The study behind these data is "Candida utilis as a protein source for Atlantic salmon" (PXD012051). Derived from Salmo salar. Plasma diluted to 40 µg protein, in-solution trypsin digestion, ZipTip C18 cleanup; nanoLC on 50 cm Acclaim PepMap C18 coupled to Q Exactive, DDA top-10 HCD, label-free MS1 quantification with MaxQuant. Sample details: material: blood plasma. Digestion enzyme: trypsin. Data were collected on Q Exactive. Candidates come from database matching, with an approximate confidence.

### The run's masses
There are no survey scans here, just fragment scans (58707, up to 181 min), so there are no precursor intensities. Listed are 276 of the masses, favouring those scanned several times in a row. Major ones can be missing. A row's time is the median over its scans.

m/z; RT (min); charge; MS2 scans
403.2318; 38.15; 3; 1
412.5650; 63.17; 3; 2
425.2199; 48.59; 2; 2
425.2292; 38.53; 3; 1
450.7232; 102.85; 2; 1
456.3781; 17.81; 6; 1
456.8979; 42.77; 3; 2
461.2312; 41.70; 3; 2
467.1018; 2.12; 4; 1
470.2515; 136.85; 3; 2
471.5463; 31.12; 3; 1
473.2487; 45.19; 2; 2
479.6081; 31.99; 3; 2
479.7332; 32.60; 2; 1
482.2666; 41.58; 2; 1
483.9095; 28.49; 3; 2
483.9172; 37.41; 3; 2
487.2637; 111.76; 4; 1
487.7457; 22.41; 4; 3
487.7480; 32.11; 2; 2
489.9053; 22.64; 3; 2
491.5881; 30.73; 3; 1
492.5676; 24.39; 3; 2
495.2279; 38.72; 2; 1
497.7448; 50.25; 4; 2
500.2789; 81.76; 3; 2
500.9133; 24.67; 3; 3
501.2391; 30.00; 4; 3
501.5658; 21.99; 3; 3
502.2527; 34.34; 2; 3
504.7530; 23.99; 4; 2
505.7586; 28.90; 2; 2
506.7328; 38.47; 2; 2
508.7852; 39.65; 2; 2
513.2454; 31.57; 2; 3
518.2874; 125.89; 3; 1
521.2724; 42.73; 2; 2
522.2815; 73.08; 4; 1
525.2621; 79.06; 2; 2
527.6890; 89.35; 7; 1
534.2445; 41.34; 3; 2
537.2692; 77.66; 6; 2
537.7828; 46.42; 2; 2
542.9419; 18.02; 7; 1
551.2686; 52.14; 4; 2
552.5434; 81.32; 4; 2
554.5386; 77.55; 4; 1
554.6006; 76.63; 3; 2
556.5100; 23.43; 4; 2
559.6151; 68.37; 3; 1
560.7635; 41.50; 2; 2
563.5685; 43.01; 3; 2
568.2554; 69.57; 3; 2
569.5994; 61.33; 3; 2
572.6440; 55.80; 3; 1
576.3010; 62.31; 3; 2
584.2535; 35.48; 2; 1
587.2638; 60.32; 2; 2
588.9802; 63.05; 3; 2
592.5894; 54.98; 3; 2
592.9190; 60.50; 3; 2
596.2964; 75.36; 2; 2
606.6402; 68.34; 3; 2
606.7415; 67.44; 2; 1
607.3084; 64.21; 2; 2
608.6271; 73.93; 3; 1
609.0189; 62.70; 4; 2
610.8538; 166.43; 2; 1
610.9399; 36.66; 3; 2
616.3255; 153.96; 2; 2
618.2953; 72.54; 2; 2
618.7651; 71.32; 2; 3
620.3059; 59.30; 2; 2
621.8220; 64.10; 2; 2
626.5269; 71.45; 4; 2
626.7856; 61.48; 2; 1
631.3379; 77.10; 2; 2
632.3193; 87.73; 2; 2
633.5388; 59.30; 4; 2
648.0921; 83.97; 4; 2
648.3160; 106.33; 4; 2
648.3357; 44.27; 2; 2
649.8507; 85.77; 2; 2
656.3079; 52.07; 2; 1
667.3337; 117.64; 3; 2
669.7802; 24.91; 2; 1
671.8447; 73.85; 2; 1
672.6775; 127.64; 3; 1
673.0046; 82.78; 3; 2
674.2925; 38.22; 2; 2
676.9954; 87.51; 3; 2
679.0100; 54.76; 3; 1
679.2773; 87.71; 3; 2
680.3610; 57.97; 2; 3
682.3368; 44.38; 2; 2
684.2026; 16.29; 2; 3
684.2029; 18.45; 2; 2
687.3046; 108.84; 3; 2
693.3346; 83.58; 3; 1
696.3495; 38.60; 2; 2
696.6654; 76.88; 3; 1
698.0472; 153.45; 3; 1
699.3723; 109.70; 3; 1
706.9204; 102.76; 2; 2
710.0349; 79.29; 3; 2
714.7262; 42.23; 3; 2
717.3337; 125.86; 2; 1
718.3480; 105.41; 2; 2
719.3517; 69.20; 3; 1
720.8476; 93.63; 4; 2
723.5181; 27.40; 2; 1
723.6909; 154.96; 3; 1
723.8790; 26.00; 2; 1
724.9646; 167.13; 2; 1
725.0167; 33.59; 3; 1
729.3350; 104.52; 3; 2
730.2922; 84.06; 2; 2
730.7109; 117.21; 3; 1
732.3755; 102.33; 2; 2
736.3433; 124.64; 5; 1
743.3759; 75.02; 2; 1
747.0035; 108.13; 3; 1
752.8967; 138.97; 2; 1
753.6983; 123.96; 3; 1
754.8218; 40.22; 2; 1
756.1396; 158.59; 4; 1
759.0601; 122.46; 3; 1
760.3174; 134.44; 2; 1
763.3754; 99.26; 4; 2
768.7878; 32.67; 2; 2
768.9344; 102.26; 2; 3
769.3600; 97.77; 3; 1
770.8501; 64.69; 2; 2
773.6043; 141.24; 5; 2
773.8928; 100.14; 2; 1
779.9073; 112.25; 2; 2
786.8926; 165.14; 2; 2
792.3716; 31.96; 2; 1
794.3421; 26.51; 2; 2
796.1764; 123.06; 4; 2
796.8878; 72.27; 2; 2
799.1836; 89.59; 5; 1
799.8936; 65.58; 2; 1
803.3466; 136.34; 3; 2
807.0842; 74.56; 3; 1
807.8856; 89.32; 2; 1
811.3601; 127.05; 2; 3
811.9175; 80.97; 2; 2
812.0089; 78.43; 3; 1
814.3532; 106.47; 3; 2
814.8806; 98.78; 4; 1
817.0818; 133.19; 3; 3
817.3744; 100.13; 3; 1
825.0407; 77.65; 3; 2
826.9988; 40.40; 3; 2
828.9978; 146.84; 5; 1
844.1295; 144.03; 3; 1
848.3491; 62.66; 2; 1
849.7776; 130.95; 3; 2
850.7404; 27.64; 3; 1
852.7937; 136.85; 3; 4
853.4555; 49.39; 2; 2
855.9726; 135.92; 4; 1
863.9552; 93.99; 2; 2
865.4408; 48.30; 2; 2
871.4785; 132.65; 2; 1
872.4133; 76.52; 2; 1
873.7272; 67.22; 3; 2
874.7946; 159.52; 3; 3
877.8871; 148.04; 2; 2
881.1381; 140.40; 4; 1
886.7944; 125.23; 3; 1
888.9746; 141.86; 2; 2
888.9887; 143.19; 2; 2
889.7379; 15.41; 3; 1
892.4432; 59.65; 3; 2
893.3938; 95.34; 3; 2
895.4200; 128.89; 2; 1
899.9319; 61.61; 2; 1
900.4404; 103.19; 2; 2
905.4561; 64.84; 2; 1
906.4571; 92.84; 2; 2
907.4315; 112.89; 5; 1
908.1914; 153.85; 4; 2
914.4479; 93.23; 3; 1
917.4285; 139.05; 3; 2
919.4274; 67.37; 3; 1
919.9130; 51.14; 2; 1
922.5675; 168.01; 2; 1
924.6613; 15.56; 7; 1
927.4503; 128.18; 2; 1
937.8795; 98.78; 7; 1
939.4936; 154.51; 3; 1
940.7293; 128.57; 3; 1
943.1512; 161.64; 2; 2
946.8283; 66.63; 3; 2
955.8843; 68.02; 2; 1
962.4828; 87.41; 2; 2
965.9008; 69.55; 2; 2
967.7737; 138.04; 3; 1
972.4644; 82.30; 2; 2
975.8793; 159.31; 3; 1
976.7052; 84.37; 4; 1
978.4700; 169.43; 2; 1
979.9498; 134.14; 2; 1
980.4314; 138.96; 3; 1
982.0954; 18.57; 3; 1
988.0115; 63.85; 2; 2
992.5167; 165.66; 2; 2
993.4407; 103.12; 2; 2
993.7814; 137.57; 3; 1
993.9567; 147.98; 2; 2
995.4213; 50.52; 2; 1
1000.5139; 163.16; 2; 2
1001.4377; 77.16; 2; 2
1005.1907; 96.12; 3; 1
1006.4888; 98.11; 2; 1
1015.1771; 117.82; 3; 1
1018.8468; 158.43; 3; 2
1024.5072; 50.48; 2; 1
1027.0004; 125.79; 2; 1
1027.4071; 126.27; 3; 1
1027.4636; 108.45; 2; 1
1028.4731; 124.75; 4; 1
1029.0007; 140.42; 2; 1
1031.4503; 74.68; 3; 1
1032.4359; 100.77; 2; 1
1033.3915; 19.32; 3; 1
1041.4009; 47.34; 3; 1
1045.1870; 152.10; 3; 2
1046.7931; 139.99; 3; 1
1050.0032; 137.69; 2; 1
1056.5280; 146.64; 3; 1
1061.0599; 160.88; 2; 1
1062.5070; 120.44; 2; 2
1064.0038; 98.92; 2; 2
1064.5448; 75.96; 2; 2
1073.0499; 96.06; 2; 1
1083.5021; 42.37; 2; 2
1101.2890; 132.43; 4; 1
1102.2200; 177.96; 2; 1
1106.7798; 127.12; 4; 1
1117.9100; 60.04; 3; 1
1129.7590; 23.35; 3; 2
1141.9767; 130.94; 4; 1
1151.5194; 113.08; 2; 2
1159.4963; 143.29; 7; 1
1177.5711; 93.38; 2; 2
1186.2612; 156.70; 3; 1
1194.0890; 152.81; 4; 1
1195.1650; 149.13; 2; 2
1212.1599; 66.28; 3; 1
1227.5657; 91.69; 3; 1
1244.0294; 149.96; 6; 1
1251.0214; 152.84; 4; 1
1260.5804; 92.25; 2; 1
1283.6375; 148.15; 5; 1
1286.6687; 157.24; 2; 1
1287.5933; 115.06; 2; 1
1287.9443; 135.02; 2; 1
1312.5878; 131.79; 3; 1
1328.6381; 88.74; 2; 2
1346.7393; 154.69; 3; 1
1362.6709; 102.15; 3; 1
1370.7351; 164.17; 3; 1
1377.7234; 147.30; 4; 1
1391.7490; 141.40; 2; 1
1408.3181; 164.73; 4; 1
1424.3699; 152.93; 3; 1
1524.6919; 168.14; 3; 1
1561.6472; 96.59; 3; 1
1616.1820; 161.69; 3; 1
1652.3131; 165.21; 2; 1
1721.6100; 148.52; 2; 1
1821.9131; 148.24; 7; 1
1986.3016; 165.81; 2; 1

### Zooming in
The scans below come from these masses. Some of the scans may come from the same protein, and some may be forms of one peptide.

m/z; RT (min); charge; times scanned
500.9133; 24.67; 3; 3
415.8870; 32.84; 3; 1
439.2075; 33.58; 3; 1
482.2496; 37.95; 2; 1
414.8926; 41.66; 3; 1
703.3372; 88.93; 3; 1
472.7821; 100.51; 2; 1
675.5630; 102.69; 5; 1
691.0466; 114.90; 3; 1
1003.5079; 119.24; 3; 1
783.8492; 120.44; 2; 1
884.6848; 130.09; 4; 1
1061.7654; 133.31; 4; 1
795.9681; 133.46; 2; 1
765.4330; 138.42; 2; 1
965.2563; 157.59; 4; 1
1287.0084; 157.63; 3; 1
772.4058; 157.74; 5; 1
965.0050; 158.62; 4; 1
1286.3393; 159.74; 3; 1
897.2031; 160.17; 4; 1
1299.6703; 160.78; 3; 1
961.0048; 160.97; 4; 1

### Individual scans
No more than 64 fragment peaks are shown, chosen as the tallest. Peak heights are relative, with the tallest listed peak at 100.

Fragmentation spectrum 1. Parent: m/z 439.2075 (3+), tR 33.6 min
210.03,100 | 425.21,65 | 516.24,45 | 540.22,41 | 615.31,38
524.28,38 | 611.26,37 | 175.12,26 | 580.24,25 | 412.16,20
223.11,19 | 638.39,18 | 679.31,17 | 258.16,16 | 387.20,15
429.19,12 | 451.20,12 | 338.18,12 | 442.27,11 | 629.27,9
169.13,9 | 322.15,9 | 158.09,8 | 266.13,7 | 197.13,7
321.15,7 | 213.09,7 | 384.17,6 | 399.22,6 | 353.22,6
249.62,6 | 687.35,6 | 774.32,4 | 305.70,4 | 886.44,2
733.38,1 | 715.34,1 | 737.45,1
What each peak is:
158.09,y1-17
175.12,y1
266.13,int(HQ)
321.15,y2-17
338.18,y2
412.16,b3-18
425.21,y3
429.19,int(YHQ)
524.28,y4
540.22,b4-18
611.26,b5-18
629.27,b5
687.35,y5
774.32,b6-18
886.44,y7
Potential peptides:
1. EYHQAYVSYR, probability 99%

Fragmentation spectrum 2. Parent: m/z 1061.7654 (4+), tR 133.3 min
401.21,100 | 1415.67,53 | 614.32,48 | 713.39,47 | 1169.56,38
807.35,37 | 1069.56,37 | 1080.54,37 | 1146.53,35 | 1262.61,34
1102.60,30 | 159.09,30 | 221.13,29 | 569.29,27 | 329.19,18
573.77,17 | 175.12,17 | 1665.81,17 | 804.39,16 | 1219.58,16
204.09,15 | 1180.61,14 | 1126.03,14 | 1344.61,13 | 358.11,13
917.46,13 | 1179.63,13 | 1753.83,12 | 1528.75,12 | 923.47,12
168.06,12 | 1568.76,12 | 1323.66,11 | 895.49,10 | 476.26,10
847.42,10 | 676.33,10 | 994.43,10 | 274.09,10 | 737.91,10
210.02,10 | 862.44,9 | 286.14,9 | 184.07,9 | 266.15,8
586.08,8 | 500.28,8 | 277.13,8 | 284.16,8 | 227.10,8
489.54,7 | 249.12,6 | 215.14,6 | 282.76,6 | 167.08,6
What each peak is:
159.09,imm(W)
175.12,y1
221.13,a2
227.10,int(PE)
249.12,b2
266.15,int(PSV-18)
284.16,int(PSV)
286.14,int(LGD)
401.21,y3
500.28,y4
614.32,y5
713.39,y6
807.35,b7-18
1069.56,y9
1126.03,y20^2
1169.56,y21^2
1262.61,y23^2
1344.61,y11
1415.67,y12
1528.75,y13
1665.81,y14
Potential peptides:
1. TFSWTMAPSVLGDLNVSVSAEAVQSHIAC(+57.02)DNEIVNVPER picked at isotope +1, probability 65%
2. TFSWTMAPSVLGDLN(+0.98)VSVSAEAVQSHIAC(+57.02)DNEIVNVPER, probability 25%
The extra dalton could be deamidation or an isotope peak.

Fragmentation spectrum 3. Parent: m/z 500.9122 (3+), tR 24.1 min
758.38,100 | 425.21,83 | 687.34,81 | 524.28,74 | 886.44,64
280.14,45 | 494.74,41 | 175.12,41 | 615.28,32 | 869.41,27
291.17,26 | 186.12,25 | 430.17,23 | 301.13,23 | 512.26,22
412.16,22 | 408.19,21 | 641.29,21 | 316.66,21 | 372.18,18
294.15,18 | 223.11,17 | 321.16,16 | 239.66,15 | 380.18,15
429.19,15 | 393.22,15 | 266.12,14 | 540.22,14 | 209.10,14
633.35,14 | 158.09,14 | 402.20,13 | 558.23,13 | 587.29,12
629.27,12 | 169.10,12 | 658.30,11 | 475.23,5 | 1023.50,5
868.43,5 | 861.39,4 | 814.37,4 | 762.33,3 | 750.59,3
Against scan 1, the neutral mass is about 185.11 Da heavier. Recurring here: that scan's y1, y3, y4, y5 and y7.
What each peak is:
158.09,y1-17
169.10,b2-17
175.12,y1
186.12,b2
266.12,int(HQ)
301.13,int(YH)
321.16,y2-17
372.18,b6^2
408.19,y3-17
412.16,int(EYH-18)
425.21,y3
429.19,int(YHQ)
430.17,int(EYH)
512.26,y8^2
524.28,y4
558.23,int(EYHQ)
587.29,a5
615.28,b5
658.30,y10^2
687.34,y5
758.38,y6
868.43,y7-18
869.41,y7-17
886.44,y7
1023.50,y8
Potential peptides:
1. GKEYHQAYVSYR, probability 99%

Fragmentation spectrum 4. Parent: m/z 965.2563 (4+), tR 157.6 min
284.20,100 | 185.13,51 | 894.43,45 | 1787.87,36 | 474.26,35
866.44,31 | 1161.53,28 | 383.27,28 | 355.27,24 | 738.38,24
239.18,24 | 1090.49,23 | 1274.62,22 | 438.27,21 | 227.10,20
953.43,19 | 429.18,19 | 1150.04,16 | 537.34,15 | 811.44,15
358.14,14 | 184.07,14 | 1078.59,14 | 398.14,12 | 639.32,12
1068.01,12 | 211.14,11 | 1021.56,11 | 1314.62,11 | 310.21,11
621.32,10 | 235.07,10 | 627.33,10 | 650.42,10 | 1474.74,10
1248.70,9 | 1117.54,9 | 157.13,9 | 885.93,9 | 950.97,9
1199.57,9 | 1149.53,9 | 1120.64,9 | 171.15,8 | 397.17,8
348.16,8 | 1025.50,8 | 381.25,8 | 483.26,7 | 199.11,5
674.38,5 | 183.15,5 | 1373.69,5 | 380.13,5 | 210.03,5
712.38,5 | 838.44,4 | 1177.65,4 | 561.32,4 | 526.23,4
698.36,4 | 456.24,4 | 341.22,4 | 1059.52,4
What each peak is:
157.13,a2
183.15,int(PL-28)
185.13,b2
199.11,int(PT)
211.14,int(PL)
227.10,int(PE)
235.07,int(SM(+15.99))
284.20,b3
310.21,int(PLV)
341.22,int(LVQ)
348.16,int(SM(+15.99)L)
355.27,a4
358.14,int(PEM)
380.13,int(YSM(+15.99)-18)
381.25,int(APLV)
383.27,b4
398.14,int(YSM(+15.99))
429.18,int(PEMA)
438.27,int(PLVQ)
456.24,y4-18
474.26,y4
526.23,int(PEMAP)
537.34,int(PLVQV)
621.32,y5
627.33,int(PSETVI)
639.32,int(PEMAPL)
650.42,int(PLVQVL)
811.44,b8
885.93,y16-17^2
894.43,y16^2
950.97,y17^2
953.43,y8
1021.56,b10
1068.01,y19^2
1090.49,y9
1117.54,y20-64^2
1120.64,b11
1149.53,y20^2
1161.53,y10
1248.70,b12
1274.62,y11
1373.69,y12
1474.74,y13
1787.87,y16
Potential peptides:
1. LAVVPEMAPLVQVLVYSM(+15.99)LPSETVIAHSMNFPTEK picked at isotope +1, probability 99%

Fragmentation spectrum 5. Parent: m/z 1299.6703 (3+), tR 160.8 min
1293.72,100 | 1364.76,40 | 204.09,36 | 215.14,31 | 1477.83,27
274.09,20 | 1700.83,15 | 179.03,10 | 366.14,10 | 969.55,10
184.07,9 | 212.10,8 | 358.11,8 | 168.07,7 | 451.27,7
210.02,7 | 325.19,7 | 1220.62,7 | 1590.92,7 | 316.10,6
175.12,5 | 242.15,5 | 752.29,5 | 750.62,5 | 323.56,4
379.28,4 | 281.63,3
What each peak is:
175.12,y1
212.10,int(PN)
242.15,int(LQ)
325.19,int(PNI)
451.27,y3
1293.72,y10
1364.76,y11
1477.83,y12
1590.92,y13
Potential peptides:
1. ALKNLDGLLQMPYGC(+57.02)GEQNMALLAPNIYILEYLR picked at isotope +2, probability 45%
2. ALKNLDGLLQMPYGC(+57.02)GEQN(+0.98)MALLAPNIYILEYLR picked at isotope +1, probability 5%
3. ALKN(+0.98)LDGLLQMPYGC(+57.02)GEQNMALLAPNIYILEYLR picked at isotope +1, probability 5%
4. other, probability 45%
The extra dalton could be deamidation or an isotope peak.

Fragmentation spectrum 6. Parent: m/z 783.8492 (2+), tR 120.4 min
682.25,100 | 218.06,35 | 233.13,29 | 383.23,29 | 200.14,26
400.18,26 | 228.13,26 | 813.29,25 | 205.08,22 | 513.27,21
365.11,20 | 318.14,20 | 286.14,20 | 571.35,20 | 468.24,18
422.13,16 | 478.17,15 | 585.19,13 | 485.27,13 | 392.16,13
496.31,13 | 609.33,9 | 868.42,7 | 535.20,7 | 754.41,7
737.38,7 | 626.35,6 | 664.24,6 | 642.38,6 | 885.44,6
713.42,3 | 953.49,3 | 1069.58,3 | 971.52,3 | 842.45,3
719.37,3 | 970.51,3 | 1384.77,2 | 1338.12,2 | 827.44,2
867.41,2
What each peak is:
200.14,a2
205.08,y2
218.06,int(GC(+57.02))
228.13,b2
286.14,int(LDG)
318.14,int(PYG)
365.11,y3
392.16,int(MPY)
400.18,b4
422.13,y4
478.17,int(PYGC(+57.02))
485.27,a5
513.27,b5
535.20,int(PYGC(+57.02)G)
585.19,y5
609.33,b6-17
626.35,b6
664.24,y6-18
682.25,y6
737.38,b7-17
754.41,b7
813.29,y7
868.42,b8-17
885.44,b8
Potential peptides:
1. NLDGLLQMPYGC(+57.02)GE, probability 99%

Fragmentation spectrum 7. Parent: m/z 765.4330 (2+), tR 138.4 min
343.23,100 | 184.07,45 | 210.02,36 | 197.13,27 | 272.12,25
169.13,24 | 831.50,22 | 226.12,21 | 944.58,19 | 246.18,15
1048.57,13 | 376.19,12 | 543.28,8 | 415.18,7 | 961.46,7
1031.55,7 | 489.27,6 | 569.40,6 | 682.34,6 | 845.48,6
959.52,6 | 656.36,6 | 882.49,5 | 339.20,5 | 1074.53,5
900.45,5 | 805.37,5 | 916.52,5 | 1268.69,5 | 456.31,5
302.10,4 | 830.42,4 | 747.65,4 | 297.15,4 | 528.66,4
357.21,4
What each peak is:
169.13,int(PV-28)
197.13,int(PV)
246.18,y2
272.12,b2
302.10,int(DAD)
343.23,y3
357.21,int(DKI)
376.19,int(IFD)
456.31,y4
489.27,int(IFDL)
569.40,y5
682.34,b6-17
831.50,y7
944.58,y8
961.46,b8
1074.53,b9
Potential peptides:
1. (+43.01)-LDADKIFDLLPVK, probability 85%
2. other, probability 15%

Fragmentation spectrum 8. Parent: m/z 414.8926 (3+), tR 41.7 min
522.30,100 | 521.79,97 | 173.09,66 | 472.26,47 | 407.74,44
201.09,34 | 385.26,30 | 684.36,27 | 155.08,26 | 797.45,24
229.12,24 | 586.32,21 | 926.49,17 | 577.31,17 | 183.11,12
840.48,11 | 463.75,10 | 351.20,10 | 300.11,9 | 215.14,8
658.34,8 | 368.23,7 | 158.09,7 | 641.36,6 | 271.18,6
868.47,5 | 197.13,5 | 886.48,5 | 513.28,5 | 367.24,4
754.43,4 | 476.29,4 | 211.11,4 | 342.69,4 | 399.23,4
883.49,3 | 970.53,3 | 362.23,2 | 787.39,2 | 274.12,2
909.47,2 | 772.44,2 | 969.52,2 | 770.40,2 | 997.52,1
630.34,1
What each peak is:
158.09,y1-17
173.09,a2
201.09,b2
211.11,int(EV-18)
229.12,int(EV)
271.18,y4^2
274.12,int(LC(+57.02))
342.69,y5-17^2
351.20,y5^2
367.24,y3-18
368.23,y3-17
385.26,y3
399.23,y6-17^2
407.74,y6^2
472.26,y7^2
513.28,y8-17^2
521.79,y8^2
522.30,y8^2+i
577.31,y9-18^2
586.32,y9^2
684.36,y5-17
797.45,y6-17
926.49,y7-17
Potential peptides:
1. AEVELC(+57.02)RPLR, probability 99%

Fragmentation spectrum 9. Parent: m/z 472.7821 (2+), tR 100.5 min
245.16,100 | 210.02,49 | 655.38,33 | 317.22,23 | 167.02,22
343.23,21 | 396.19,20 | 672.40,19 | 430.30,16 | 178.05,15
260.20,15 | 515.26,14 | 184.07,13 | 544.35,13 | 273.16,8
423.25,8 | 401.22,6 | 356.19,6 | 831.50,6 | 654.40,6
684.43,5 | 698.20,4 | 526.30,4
What each peak is:
245.16,a2
260.20,y2
273.16,b2
317.22,y3
356.19,int(QNL)
401.22,b3
430.30,y4
515.26,b4
544.35,y5
655.38,y6-17
672.40,y6
Potential peptides:
1. (+26.02)-VFQNLGLK, probability 80%
2. other, probability 20%

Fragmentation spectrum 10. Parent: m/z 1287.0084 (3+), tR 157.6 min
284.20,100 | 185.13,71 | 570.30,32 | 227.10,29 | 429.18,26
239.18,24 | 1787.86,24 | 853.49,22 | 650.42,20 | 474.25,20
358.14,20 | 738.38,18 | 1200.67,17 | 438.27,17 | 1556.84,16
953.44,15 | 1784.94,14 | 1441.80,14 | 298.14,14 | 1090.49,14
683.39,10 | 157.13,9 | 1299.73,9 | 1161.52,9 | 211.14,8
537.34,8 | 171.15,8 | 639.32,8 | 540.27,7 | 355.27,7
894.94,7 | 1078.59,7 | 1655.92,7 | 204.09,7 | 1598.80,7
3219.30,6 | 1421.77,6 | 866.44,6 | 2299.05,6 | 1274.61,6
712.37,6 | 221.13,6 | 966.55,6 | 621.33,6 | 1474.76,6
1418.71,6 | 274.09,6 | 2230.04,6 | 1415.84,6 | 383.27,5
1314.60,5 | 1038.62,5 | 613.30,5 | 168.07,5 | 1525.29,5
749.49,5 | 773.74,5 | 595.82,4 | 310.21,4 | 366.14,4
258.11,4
What each peak is:
157.13,a2
185.13,b2
284.20,b3
310.21,int(PLV)
355.27,a4
358.14,int(PEM)
383.27,b4
429.18,int(PEMA)
438.27,int(PLVQ)
474.25,y4
537.34,int(PLVQV)
621.33,y5
639.32,int(PEMAPL)
650.42,int(PLVQVL)
953.44,y8
1090.49,y9
1161.52,y10
1274.61,y11
1418.71,y25^2
1787.86,y16
Potential peptides:
1. LAVVPEMAPLVQVLVYSM(+15.99)LPSETVIAHSMNFPTEK picked at isotope +2, probability 65%
2. LAVVPEM(+15.99)APLVQVLVYSMLPSETVIAHSMNFPTEK picked at isotope +2, probability 15%
3. other, probability 20%
The peaks do not settle the modification site.

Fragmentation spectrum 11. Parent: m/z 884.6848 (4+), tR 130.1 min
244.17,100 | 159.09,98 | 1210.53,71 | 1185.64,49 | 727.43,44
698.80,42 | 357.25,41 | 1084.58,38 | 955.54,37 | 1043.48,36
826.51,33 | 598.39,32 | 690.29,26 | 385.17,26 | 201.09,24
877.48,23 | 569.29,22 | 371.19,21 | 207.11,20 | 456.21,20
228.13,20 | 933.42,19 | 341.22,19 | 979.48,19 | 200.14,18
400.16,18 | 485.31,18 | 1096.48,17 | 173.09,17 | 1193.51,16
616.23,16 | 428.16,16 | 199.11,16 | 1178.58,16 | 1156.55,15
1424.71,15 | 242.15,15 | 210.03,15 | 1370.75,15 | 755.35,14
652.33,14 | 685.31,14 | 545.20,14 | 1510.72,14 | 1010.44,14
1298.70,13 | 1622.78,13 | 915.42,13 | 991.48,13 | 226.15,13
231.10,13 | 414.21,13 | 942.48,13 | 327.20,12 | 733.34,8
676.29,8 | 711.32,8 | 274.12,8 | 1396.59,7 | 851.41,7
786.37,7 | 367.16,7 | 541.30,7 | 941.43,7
What each peak is:
159.09,imm(W)
173.09,a2
199.11,int(PT)
201.09,b2
226.15,y2-18
231.10,int(TE)
242.15,int(LQ)
244.17,y2
274.12,int(LC(+57.02))
357.25,y3
371.19,int(ELQ)
385.17,int(PTGE)
414.21,int(NWL)
456.21,int(PTGEA)
485.31,y4
569.29,int(PTGEAL)
598.39,y5
690.29,b12-17^2
698.80,b12^2
727.43,y6
755.35,b13^2
826.51,y7
877.48,y16^2
915.42,b9-18
933.42,b9
955.54,y8
1010.44,b18-18^2
1084.58,y9
1096.48,b10
1185.64,y10
1193.51,b11-17
1210.53,b11
1298.70,y11
1396.59,b12
1622.78,b14
Potential peptides:
1. AEGTEKTDTYNWLLC(+57.02)PTGEALTEEVELQLPK, probability 99%

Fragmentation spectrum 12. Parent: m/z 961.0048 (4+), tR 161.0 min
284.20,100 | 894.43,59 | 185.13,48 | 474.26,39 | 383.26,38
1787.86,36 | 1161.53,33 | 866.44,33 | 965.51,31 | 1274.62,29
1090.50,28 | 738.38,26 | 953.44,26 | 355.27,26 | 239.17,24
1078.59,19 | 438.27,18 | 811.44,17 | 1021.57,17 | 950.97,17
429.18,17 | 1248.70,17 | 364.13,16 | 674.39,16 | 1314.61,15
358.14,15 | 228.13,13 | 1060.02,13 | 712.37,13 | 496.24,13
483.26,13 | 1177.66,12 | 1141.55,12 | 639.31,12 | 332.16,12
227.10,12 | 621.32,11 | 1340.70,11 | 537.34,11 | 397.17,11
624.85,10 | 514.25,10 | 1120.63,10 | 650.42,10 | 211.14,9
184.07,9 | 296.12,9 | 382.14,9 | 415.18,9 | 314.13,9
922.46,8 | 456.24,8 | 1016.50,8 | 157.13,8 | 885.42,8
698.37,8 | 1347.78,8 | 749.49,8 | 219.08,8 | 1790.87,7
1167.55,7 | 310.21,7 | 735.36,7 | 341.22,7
What each peak is:
157.13,a2
185.13,b2
211.14,int(PL)
219.08,int(SM)
227.10,int(PE)
228.13,int(VQ)
284.20,b3
296.12,int(PSE-18)
310.21,int(PLV)
314.13,int(PSE)
332.16,int(SML)
341.22,int(LVQ)
355.27,a4
358.14,int(PEM)
364.13,int(YSM-18)
382.14,int(YSM)
383.26,b4
415.18,int(PSET)
429.18,int(PEMA)
438.27,int(PLVQ)
456.24,y4-18
474.26,y4
514.25,int(PSETV)
537.34,int(PLVQV)
621.32,y5
639.31,int(PEMAPL)
650.42,int(PLVQVL)
735.36,y6
811.44,b8
894.43,y16^2
950.97,y17^2
953.44,y8
1016.50,y18^2
1021.57,b10
1060.02,y19^2
1090.50,y9
1120.63,b11
1141.55,y20^2
1161.53,y10
1248.70,b12
1274.62,y11
1347.78,b13
1787.86,y16
Potential peptides:
1. LAVVPEMAPLVQVLVYSMLPSETVIAHSMNFPTEK, probability 99%

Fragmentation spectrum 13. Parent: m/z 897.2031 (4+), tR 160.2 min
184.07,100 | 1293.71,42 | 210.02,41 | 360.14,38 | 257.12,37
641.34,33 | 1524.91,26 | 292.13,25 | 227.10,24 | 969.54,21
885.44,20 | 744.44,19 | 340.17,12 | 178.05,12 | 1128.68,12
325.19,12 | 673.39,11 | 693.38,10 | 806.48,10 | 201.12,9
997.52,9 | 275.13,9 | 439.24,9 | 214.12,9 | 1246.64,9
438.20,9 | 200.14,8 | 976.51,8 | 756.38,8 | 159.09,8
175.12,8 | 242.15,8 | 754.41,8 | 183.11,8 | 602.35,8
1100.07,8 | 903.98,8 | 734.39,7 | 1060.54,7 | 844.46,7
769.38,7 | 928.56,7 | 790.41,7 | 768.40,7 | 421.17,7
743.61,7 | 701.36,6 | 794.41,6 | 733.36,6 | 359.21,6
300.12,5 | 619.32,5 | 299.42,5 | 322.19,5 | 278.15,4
What each peak is:
175.12,y1
200.14,a2
693.38,y5
754.41,b7
806.48,y6
885.44,b8
969.54,y7
1293.71,y10
Potential peptides:
1. NLDGLLQMPYGC(+57.02)GEQNMALLAPNIYILEYLR picked at isotope +3, probability 55%
2. other, probability 45%

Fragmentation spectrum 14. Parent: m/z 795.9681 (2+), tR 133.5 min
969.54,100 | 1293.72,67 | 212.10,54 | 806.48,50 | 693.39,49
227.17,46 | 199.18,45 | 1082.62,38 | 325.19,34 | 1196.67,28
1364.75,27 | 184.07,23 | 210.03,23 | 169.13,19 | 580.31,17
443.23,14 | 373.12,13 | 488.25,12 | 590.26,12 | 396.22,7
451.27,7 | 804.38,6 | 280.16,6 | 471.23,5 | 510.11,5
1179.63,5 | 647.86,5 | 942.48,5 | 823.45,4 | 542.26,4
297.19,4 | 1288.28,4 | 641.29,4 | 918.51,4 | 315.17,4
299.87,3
What each peak is:
199.18,a2
212.10,int(PN)
227.17,b2
325.19,int(PNI)
451.27,y3
488.25,int(PNIY)
580.31,y4
693.39,y5
806.48,y6
969.54,y7
1082.62,y8
1179.63,y9-17
1196.67,y9
1293.72,y10
1364.75,y11
Potential peptides:
1. LLAPNIYILEYLR, probability 99%

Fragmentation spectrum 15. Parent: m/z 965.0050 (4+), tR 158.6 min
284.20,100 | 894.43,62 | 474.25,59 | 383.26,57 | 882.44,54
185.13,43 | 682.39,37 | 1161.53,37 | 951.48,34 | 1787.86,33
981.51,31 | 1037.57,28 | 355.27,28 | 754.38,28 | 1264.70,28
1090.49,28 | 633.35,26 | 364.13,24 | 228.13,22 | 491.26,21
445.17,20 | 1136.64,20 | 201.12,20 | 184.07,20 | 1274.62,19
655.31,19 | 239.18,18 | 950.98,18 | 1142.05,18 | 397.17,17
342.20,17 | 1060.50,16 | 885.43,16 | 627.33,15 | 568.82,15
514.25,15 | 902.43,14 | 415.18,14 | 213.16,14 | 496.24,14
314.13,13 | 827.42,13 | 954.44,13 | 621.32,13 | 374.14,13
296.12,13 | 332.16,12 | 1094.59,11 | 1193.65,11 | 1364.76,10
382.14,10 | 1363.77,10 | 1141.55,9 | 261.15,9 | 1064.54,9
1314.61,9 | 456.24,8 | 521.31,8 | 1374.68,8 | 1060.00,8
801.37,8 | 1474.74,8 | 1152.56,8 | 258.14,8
Relative to scan 12, the neutral mass is about 16.00 Da heavier. Recurring here: that scan's y9, y10, y11, y16, y16^2, y17^2, y19^2 and y20^2. Moved by the same mass: that scan's b8 to 827.42, b10 to 1037.57, b11 to 1136.64, b12 to 1264.70, b13 to 1363.77.
What each peak is:
185.13,b2
201.12,int(TV)
213.16,int(LV)
228.13,int(VQ)
258.14,y2-18
284.20,b3
296.12,int(PSE-18)
314.13,int(PSE)
332.16,int(SML)
355.27,a4
364.13,int(YSM-18)
374.14,int(PEM(+15.99))
382.14,int(YSM)
383.26,b4
415.18,int(PSET)
445.17,int(PEM(+15.99)A)
456.24,y4-18
474.25,y4
514.25,int(PSETV)
621.32,y5
655.31,int(PEM(+15.99)APL)
827.42,b8
885.43,y16-18^2
894.43,y16^2
950.98,y17^2
951.48,y17^2+i
1037.57,b10
1060.00,y19^2
1060.50,y19^2+i
1090.49,y9
1136.64,b11
1141.55,y20^2
1142.05,y20^2+i
1161.53,y10
1264.70,b12
1274.62,y11
1363.77,b13
1474.74,y13
1787.86,y16
Potential peptides:
1. LAVVPEM(+15.99)APLVQVLVYSMLPSETVIAHSMNFPTEK, probability 99%

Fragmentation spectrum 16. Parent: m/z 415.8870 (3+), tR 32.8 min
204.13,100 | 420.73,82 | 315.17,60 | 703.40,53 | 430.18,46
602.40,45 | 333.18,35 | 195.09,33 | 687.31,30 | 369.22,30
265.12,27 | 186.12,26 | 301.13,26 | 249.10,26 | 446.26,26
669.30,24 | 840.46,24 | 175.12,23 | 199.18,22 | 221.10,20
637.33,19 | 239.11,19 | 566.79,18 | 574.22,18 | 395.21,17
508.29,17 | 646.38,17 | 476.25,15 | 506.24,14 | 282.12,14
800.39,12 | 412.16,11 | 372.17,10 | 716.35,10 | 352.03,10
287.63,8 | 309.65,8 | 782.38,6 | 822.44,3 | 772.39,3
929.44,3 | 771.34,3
What each peak is:
186.12,y2-18
195.09,int(HG)
204.13,y2
282.12,int(HGS)
315.17,y3-18
333.18,y3
395.21,int(HGSI)
420.73,y8^2
446.26,y4
476.25,y9-18^2
566.79,y10^2
646.38,y6
669.30,b6-18
687.31,b6
703.40,y7
782.38,b7-18
800.39,b7
822.44,y8-18
840.46,y8
Potential peptides:
1. IYEHGSIIEGK, probability 99%

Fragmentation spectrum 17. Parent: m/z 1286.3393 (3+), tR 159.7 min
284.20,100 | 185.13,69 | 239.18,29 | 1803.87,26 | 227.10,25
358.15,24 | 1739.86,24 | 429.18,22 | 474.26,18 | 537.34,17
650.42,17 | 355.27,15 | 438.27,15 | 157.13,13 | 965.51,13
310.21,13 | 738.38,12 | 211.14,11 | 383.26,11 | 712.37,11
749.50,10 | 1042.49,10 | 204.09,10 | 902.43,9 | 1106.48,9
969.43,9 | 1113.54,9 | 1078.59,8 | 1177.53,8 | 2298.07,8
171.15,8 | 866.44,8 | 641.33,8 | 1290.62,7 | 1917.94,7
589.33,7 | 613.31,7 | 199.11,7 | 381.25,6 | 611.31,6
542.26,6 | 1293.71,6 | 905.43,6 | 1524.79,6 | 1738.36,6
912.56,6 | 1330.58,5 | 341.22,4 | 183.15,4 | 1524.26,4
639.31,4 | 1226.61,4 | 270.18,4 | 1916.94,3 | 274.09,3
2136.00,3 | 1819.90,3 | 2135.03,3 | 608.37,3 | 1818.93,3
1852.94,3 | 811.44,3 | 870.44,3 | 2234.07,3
What each peak is:
157.13,a2
183.15,int(LP-28)
185.13,b2
199.11,int(PT)
211.14,int(LP)
227.10,int(PE)
270.18,int(AVV)
284.20,b3
341.22,int(VQL)
355.27,a4
358.15,int(PEM)
383.26,b4
429.18,int(PEMA)
474.26,y4
537.34,int(PVVQL)
650.42,int(PVVQLL)
811.44,b8
870.44,y16-64^2
902.43,y16^2
905.43,y8-64
969.43,y8
1042.49,y9-64
1106.48,y9
1113.54,y10-64
1177.53,y10
1226.61,y11-64
1290.62,y11
1739.86,y16-64
1803.87,y16
1852.94,y17-64
1916.94,y17
1917.94,y17+i
2135.03,y19
2234.07,y20-64
2298.07,y20
Potential peptides:
1. LAVVPEMAPVVQLLVYSMLPSETVIAHSM(+15.99)NFPTEK, probability 80%
2. LAVVPEMAPLVQVLVYSMLPSETVIAHSM(+15.99)NFPTEK, probability 10%
More than one peptide fits the precursor and some of the fragments.

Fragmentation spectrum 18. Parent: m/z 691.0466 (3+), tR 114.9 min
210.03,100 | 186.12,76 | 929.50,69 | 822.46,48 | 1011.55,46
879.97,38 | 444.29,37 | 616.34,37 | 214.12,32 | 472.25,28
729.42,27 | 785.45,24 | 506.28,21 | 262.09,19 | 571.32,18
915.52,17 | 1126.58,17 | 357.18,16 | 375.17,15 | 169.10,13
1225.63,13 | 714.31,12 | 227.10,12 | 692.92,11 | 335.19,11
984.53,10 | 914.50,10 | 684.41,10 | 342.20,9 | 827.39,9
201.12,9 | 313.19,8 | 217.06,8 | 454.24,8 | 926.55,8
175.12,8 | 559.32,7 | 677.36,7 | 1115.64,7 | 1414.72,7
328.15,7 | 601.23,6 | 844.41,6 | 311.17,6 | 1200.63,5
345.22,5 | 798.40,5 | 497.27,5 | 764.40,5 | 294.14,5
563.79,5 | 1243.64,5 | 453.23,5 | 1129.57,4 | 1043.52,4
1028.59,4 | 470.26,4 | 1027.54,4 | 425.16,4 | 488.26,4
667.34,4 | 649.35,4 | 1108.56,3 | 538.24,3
What each peak is:
175.12,y1
186.12,a2
201.12,int(IS)
214.12,b2
313.19,b3
345.22,y3
444.29,y4
559.32,y5
616.34,y6
684.41,y13-17^2
692.92,y13^2
729.42,y7
822.46,y16^2
879.97,y17^2
929.50,y18^2
1043.52,b10
1115.64,y11
Potential peptides:
1. NVVDGSDRISLSVLGDVLGR, probability 90%
Probable co-eluting peptide: M(+15.99)NLQDLLVDPETIVHSTK (3+, m/z 690.36): b2 262.09, y3 335.19, b3 375.17, y4 472.25, y5 571.32, y7 785.45, y8 914.50, y9 1011.55, y10 1126.58

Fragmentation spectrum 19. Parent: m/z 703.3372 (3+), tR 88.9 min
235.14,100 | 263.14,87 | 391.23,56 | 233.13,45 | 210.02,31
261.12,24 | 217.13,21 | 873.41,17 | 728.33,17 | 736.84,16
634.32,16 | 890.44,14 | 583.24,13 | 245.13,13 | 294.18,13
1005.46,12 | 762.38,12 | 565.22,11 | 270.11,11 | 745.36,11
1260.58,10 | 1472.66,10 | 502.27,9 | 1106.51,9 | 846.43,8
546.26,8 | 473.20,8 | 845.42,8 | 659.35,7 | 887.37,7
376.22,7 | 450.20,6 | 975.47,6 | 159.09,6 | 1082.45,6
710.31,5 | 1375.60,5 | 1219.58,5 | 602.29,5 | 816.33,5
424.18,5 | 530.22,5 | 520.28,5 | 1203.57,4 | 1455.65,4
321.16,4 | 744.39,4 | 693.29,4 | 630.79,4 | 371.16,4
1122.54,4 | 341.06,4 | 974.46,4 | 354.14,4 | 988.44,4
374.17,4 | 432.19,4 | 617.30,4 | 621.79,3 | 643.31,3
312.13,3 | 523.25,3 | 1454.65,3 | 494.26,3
What each peak is:
233.13,int(PY-28)
235.14,a2
245.13,b2-18
261.12,int(PY)
263.14,b2
270.11,int(PDG)
294.18,y2
371.16,int(DGPT)
374.17,int(EPF)
376.22,b3
391.23,y3
473.20,int(PYPD)
520.28,y4
530.22,int(PYPDG)
583.24,int(PDGPTD)
602.29,y10^2
617.30,y5-17
621.79,y11-18^2
630.79,y11^2
634.32,y5
728.33,y13-17^2
736.84,y13^2
762.38,y6
873.41,y7-17
890.44,y7
988.44,y8-17
1005.46,y8
1106.51,y9
1203.57,y10
1260.58,y11
1454.65,y13-18
1455.65,y13-18+i
1472.66,y13
Potential peptides:
1. YVIPYPDGPTDQQNEPFK, probability 99%
Probable co-eluting peptide: SSHMTEAAAPFEWLNEQR (3+, m/z 701.99): b3 312.13, y4 546.26, y5 659.35, y6 845.42, y7 974.46

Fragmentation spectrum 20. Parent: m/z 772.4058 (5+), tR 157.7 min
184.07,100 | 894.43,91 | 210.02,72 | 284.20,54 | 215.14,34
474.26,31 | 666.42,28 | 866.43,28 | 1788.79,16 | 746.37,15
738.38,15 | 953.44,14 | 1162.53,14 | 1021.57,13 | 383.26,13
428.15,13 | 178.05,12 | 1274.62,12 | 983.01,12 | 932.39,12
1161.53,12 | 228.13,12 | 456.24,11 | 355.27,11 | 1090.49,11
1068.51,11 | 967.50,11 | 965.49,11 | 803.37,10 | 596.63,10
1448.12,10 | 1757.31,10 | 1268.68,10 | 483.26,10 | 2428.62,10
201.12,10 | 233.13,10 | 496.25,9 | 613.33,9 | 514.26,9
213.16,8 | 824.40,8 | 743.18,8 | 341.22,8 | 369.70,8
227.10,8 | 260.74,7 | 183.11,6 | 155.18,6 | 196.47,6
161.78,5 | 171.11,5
What each peak is:
284.20,b3
341.22,int(LVQ)
355.27,a4
383.26,b4
456.24,y4-18
474.26,y4
596.63,y16^3
894.43,y16^2
953.44,y8
1021.57,b10
1090.49,y9
1161.53,y10
1162.53,y10+i
1274.62,y11
Potential peptides:
1. LAVVPEMAPLVQVLVYSM(+15.99)LPSETVIAHSMNFPTEK picked at isotope +1, probability 80%
2. LAVVPEM(+15.99)APLVQVLVYSMLPSETVIAHSMNFPTEK picked at isotope +1, probability 5%
3. other, probability 15%
The peaks do not settle the modification site.

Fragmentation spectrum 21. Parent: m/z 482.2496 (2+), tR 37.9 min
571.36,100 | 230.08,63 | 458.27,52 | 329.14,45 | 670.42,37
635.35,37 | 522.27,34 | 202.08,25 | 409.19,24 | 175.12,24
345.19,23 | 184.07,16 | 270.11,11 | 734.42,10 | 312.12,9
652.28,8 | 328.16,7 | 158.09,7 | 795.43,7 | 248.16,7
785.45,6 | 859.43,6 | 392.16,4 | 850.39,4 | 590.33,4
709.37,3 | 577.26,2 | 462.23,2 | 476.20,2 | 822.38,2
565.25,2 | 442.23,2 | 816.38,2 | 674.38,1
What each peak is:
158.09,y1-17
175.12,y1
202.08,a2
230.08,b2
312.12,b3-17
329.14,b3
345.19,y3-64
392.16,y3-17
409.19,y3
442.23,b4
458.27,y4-64
522.27,y4
571.36,y5-64
635.35,y5
670.42,y6-64
734.42,y6
785.45,y7-64
Potential peptides:
1. NDVLISM(+15.99)R, probability 99%

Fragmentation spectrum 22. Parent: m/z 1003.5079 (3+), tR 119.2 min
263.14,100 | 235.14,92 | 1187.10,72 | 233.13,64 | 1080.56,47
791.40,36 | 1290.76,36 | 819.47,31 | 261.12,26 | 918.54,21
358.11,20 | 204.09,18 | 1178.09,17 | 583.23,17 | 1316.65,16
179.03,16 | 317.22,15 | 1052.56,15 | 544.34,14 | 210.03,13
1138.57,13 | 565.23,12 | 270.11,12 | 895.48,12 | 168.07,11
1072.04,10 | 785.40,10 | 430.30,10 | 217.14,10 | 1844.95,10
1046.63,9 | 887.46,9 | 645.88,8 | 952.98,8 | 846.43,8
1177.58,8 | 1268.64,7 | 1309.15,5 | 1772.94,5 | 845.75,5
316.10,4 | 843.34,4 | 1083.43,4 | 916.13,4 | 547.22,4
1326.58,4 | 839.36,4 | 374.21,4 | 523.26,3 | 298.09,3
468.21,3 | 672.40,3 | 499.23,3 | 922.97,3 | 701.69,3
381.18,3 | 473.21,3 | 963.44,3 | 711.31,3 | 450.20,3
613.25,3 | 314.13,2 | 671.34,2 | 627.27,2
What each peak is:
233.13,int(PY-28)
235.14,a2
261.12,int(PY)
263.14,b2
270.11,int(PDG)
314.13,int(PTD)
317.22,y3
374.21,int(IPY)
430.30,y4
468.21,int(PDGPT)
544.34,y5
583.23,int(PDGPTD)
627.27,int(PYPDGP)
645.88,y11^2
672.40,y6
819.47,y7
895.48,y15^2
918.54,y8
952.98,y16^2
1046.63,y9
1072.04,y19-17^2
1080.56,y19^2
1177.58,y21-18^2
1178.09,y21-17^2
1290.76,y11
1316.65,y23^2
1772.94,y15-17
Potential peptides:
1. YVIPYPDGPTDQQNEPFKVFQNLGLK picked at isotope +1, probability 75%
2. other, probability 25%

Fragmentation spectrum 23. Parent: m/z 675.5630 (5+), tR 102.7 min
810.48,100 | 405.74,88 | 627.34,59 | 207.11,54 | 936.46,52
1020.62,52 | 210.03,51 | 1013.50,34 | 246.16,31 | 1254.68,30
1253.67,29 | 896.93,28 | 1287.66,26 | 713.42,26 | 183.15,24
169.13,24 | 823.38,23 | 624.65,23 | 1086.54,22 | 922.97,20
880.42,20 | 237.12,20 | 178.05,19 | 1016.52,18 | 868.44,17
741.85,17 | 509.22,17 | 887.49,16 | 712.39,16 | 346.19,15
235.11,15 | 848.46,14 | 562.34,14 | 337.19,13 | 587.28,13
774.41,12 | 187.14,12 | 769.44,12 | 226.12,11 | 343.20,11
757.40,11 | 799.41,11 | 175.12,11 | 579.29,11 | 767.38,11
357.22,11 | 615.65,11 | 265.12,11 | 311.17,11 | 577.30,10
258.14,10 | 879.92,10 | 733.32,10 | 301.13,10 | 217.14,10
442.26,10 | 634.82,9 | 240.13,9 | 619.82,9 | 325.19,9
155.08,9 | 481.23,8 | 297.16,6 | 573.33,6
What each peak is:
175.12,y1
226.12,int(GAP)
240.13,int(GIS-18)
258.14,int(GIS)
301.13,b2
325.19,int(GGLP)
343.20,int(IQT)
357.22,y6^2
405.74,y7^2
442.26,int(IQTV)
509.22,b4
624.65,b18^3
713.42,y6
810.48,y7
879.92,b17^2
880.42,b17^2+i
936.46,b18^2
1013.50,b20^2
1020.62,y9
Potential peptides:
1. HYAHPIAMDSLLTGHGGLPGISGAPLPPIQTVR, probability 90%

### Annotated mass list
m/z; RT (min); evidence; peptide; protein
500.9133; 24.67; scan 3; GKEYHQAYVSYR; Alpha-2-macroglobulin isoform X2 (A0ABM3FAW6)
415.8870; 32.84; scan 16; IYEHGSIIEGK; Alpha-2-macroglobulin isoform X2 (A0ABM3FAW6)
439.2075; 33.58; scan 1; EYHQAYVSYR; Alpha-2-macroglobulin isoform X2 (A0ABM3FAW6)
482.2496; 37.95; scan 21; NDVLISM(+15.99)R; Alpha-2-macroglobulin isoform X2 (A0ABM3FAW6)
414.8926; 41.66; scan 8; AEVELC(+57.02)RPLR; Alpha-2-macroglobulin isoform X2 (A0ABM3FAW6)
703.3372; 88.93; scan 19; YVIPYPDGPTDQQNEPFK; Alpha-2-macroglobulin isoform X2 (A0ABM3FAW6)
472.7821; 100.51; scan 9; (+26.02)-VFQNLGLK (uncertain); Alpha-2-macroglobulin isoform X2 (A0ABM3FAW6), if the peptide is right
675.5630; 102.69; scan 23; HYAHPIAMDSLLTGHGGLPGISGAPLPPIQTVR; Alpha-2-macroglobulin isoform X2 (A0ABM3FAW6)
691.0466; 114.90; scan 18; NVVDGSDRISLSVLGDVLGR; Alpha-2-macroglobulin isoform X2 (A0ABM3FAW6)
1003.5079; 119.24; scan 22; YVIPYPDGPTDQQNEPFKVFQNLGLK picked at isotope +1 (uncertain); Alpha-2-macroglobulin isoform X2 (A0ABM3FAW6), if the peptide is right
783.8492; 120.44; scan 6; NLDGLLQMPYGC(+57.02)GE; Alpha-2-macroglobulin isoform X2 (A0ABM3FAW6)
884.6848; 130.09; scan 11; AEGTEKTDTYNWLLC(+57.02)PTGEALTEEVELQLPK; Alpha-2-macroglobulin isoform X2 (A0ABM3FAW6)
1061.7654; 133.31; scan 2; TFSWTMAPSVLGDLNVSVSAEAVQSHIAC(+57.02)DNEIVNVPER picked at isotope +1 (uncertain); Alpha-2-macroglobulin isoform X2 (A0ABM3FAW6)
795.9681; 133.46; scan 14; LLAPNIYILEYLR; Alpha-2-macroglobulin isoform X2 (A0ABM3FAW6)
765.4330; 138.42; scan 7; (+43.01)-LDADKIFDLLPVK; Alpha-2-macroglobulin isoform X2 (A0ABM3FAW6)
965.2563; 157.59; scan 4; LAVVPEMAPLVQVLVYSM(+15.99)LPSETVIAHSMNFPTEK picked at isotope +1; Alpha-2-macroglobulin isoform X2 (A0ABM3FAW6)
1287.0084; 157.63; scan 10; LAVVPEMAPLVQVLVYSM(+15.99)LPSETVIAHSMNFPTEK picked at isotope +2 (site uncertain); Alpha-2-macroglobulin isoform X2 (A0ABM3FAW6)
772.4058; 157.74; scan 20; LAVVPEMAPLVQVLVYSM(+15.99)LPSETVIAHSMNFPTEK picked at isotope +1 (site uncertain); Alpha-2-macroglobulin isoform X2 (A0ABM3FAW6)
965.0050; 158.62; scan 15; LAVVPEM(+15.99)APLVQVLVYSMLPSETVIAHSMNFPTEK; Alpha-2-macroglobulin isoform X2 (A0ABM3FAW6)
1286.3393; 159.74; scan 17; LAVVPEMAPVVQLLVYSMLPSETVIAHSM(+15.99)NFPTEK (uncertain); -
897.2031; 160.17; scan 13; NLDGLLQMPYGC(+57.02)GEQNMALLAPNIYILEYLR picked at isotope +3 (uncertain); Alpha-2-macroglobulin isoform X2 (A0ABM3FAW6), if the peptide is right
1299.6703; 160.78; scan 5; ALKNLDGLLQMPYGC(+57.02)GEQNMALLAPNIYILEYLR picked at isotope +2 (only a guess); Alpha-2-macroglobulin isoform X2 (A0ABM3FAW6), if the peptide is right
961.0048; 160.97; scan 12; LAVVPEMAPLVQVLVYSMLPSETVIAHSMNFPTEK; Alpha-2-macroglobulin isoform X2 (A0ABM3FAW6)

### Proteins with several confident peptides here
- Scans 1, 2, 3, 4, 6, 7, 8, 10, 11, 12, 14, 15, 16, 18, 19, 20, 21 and 23: 14 peptides of Alpha-2-macroglobulin isoform X2 (LOC106612536, A0ABM3FAW6). These scans cover residues 261-278, 367-377, 544-578, 629-641, 664-681, 706-750, 872-910, 924-974, 978-991 and 996-1008 of its 1463 residues. Scans 5, 9, 13 and 22 may belong here too.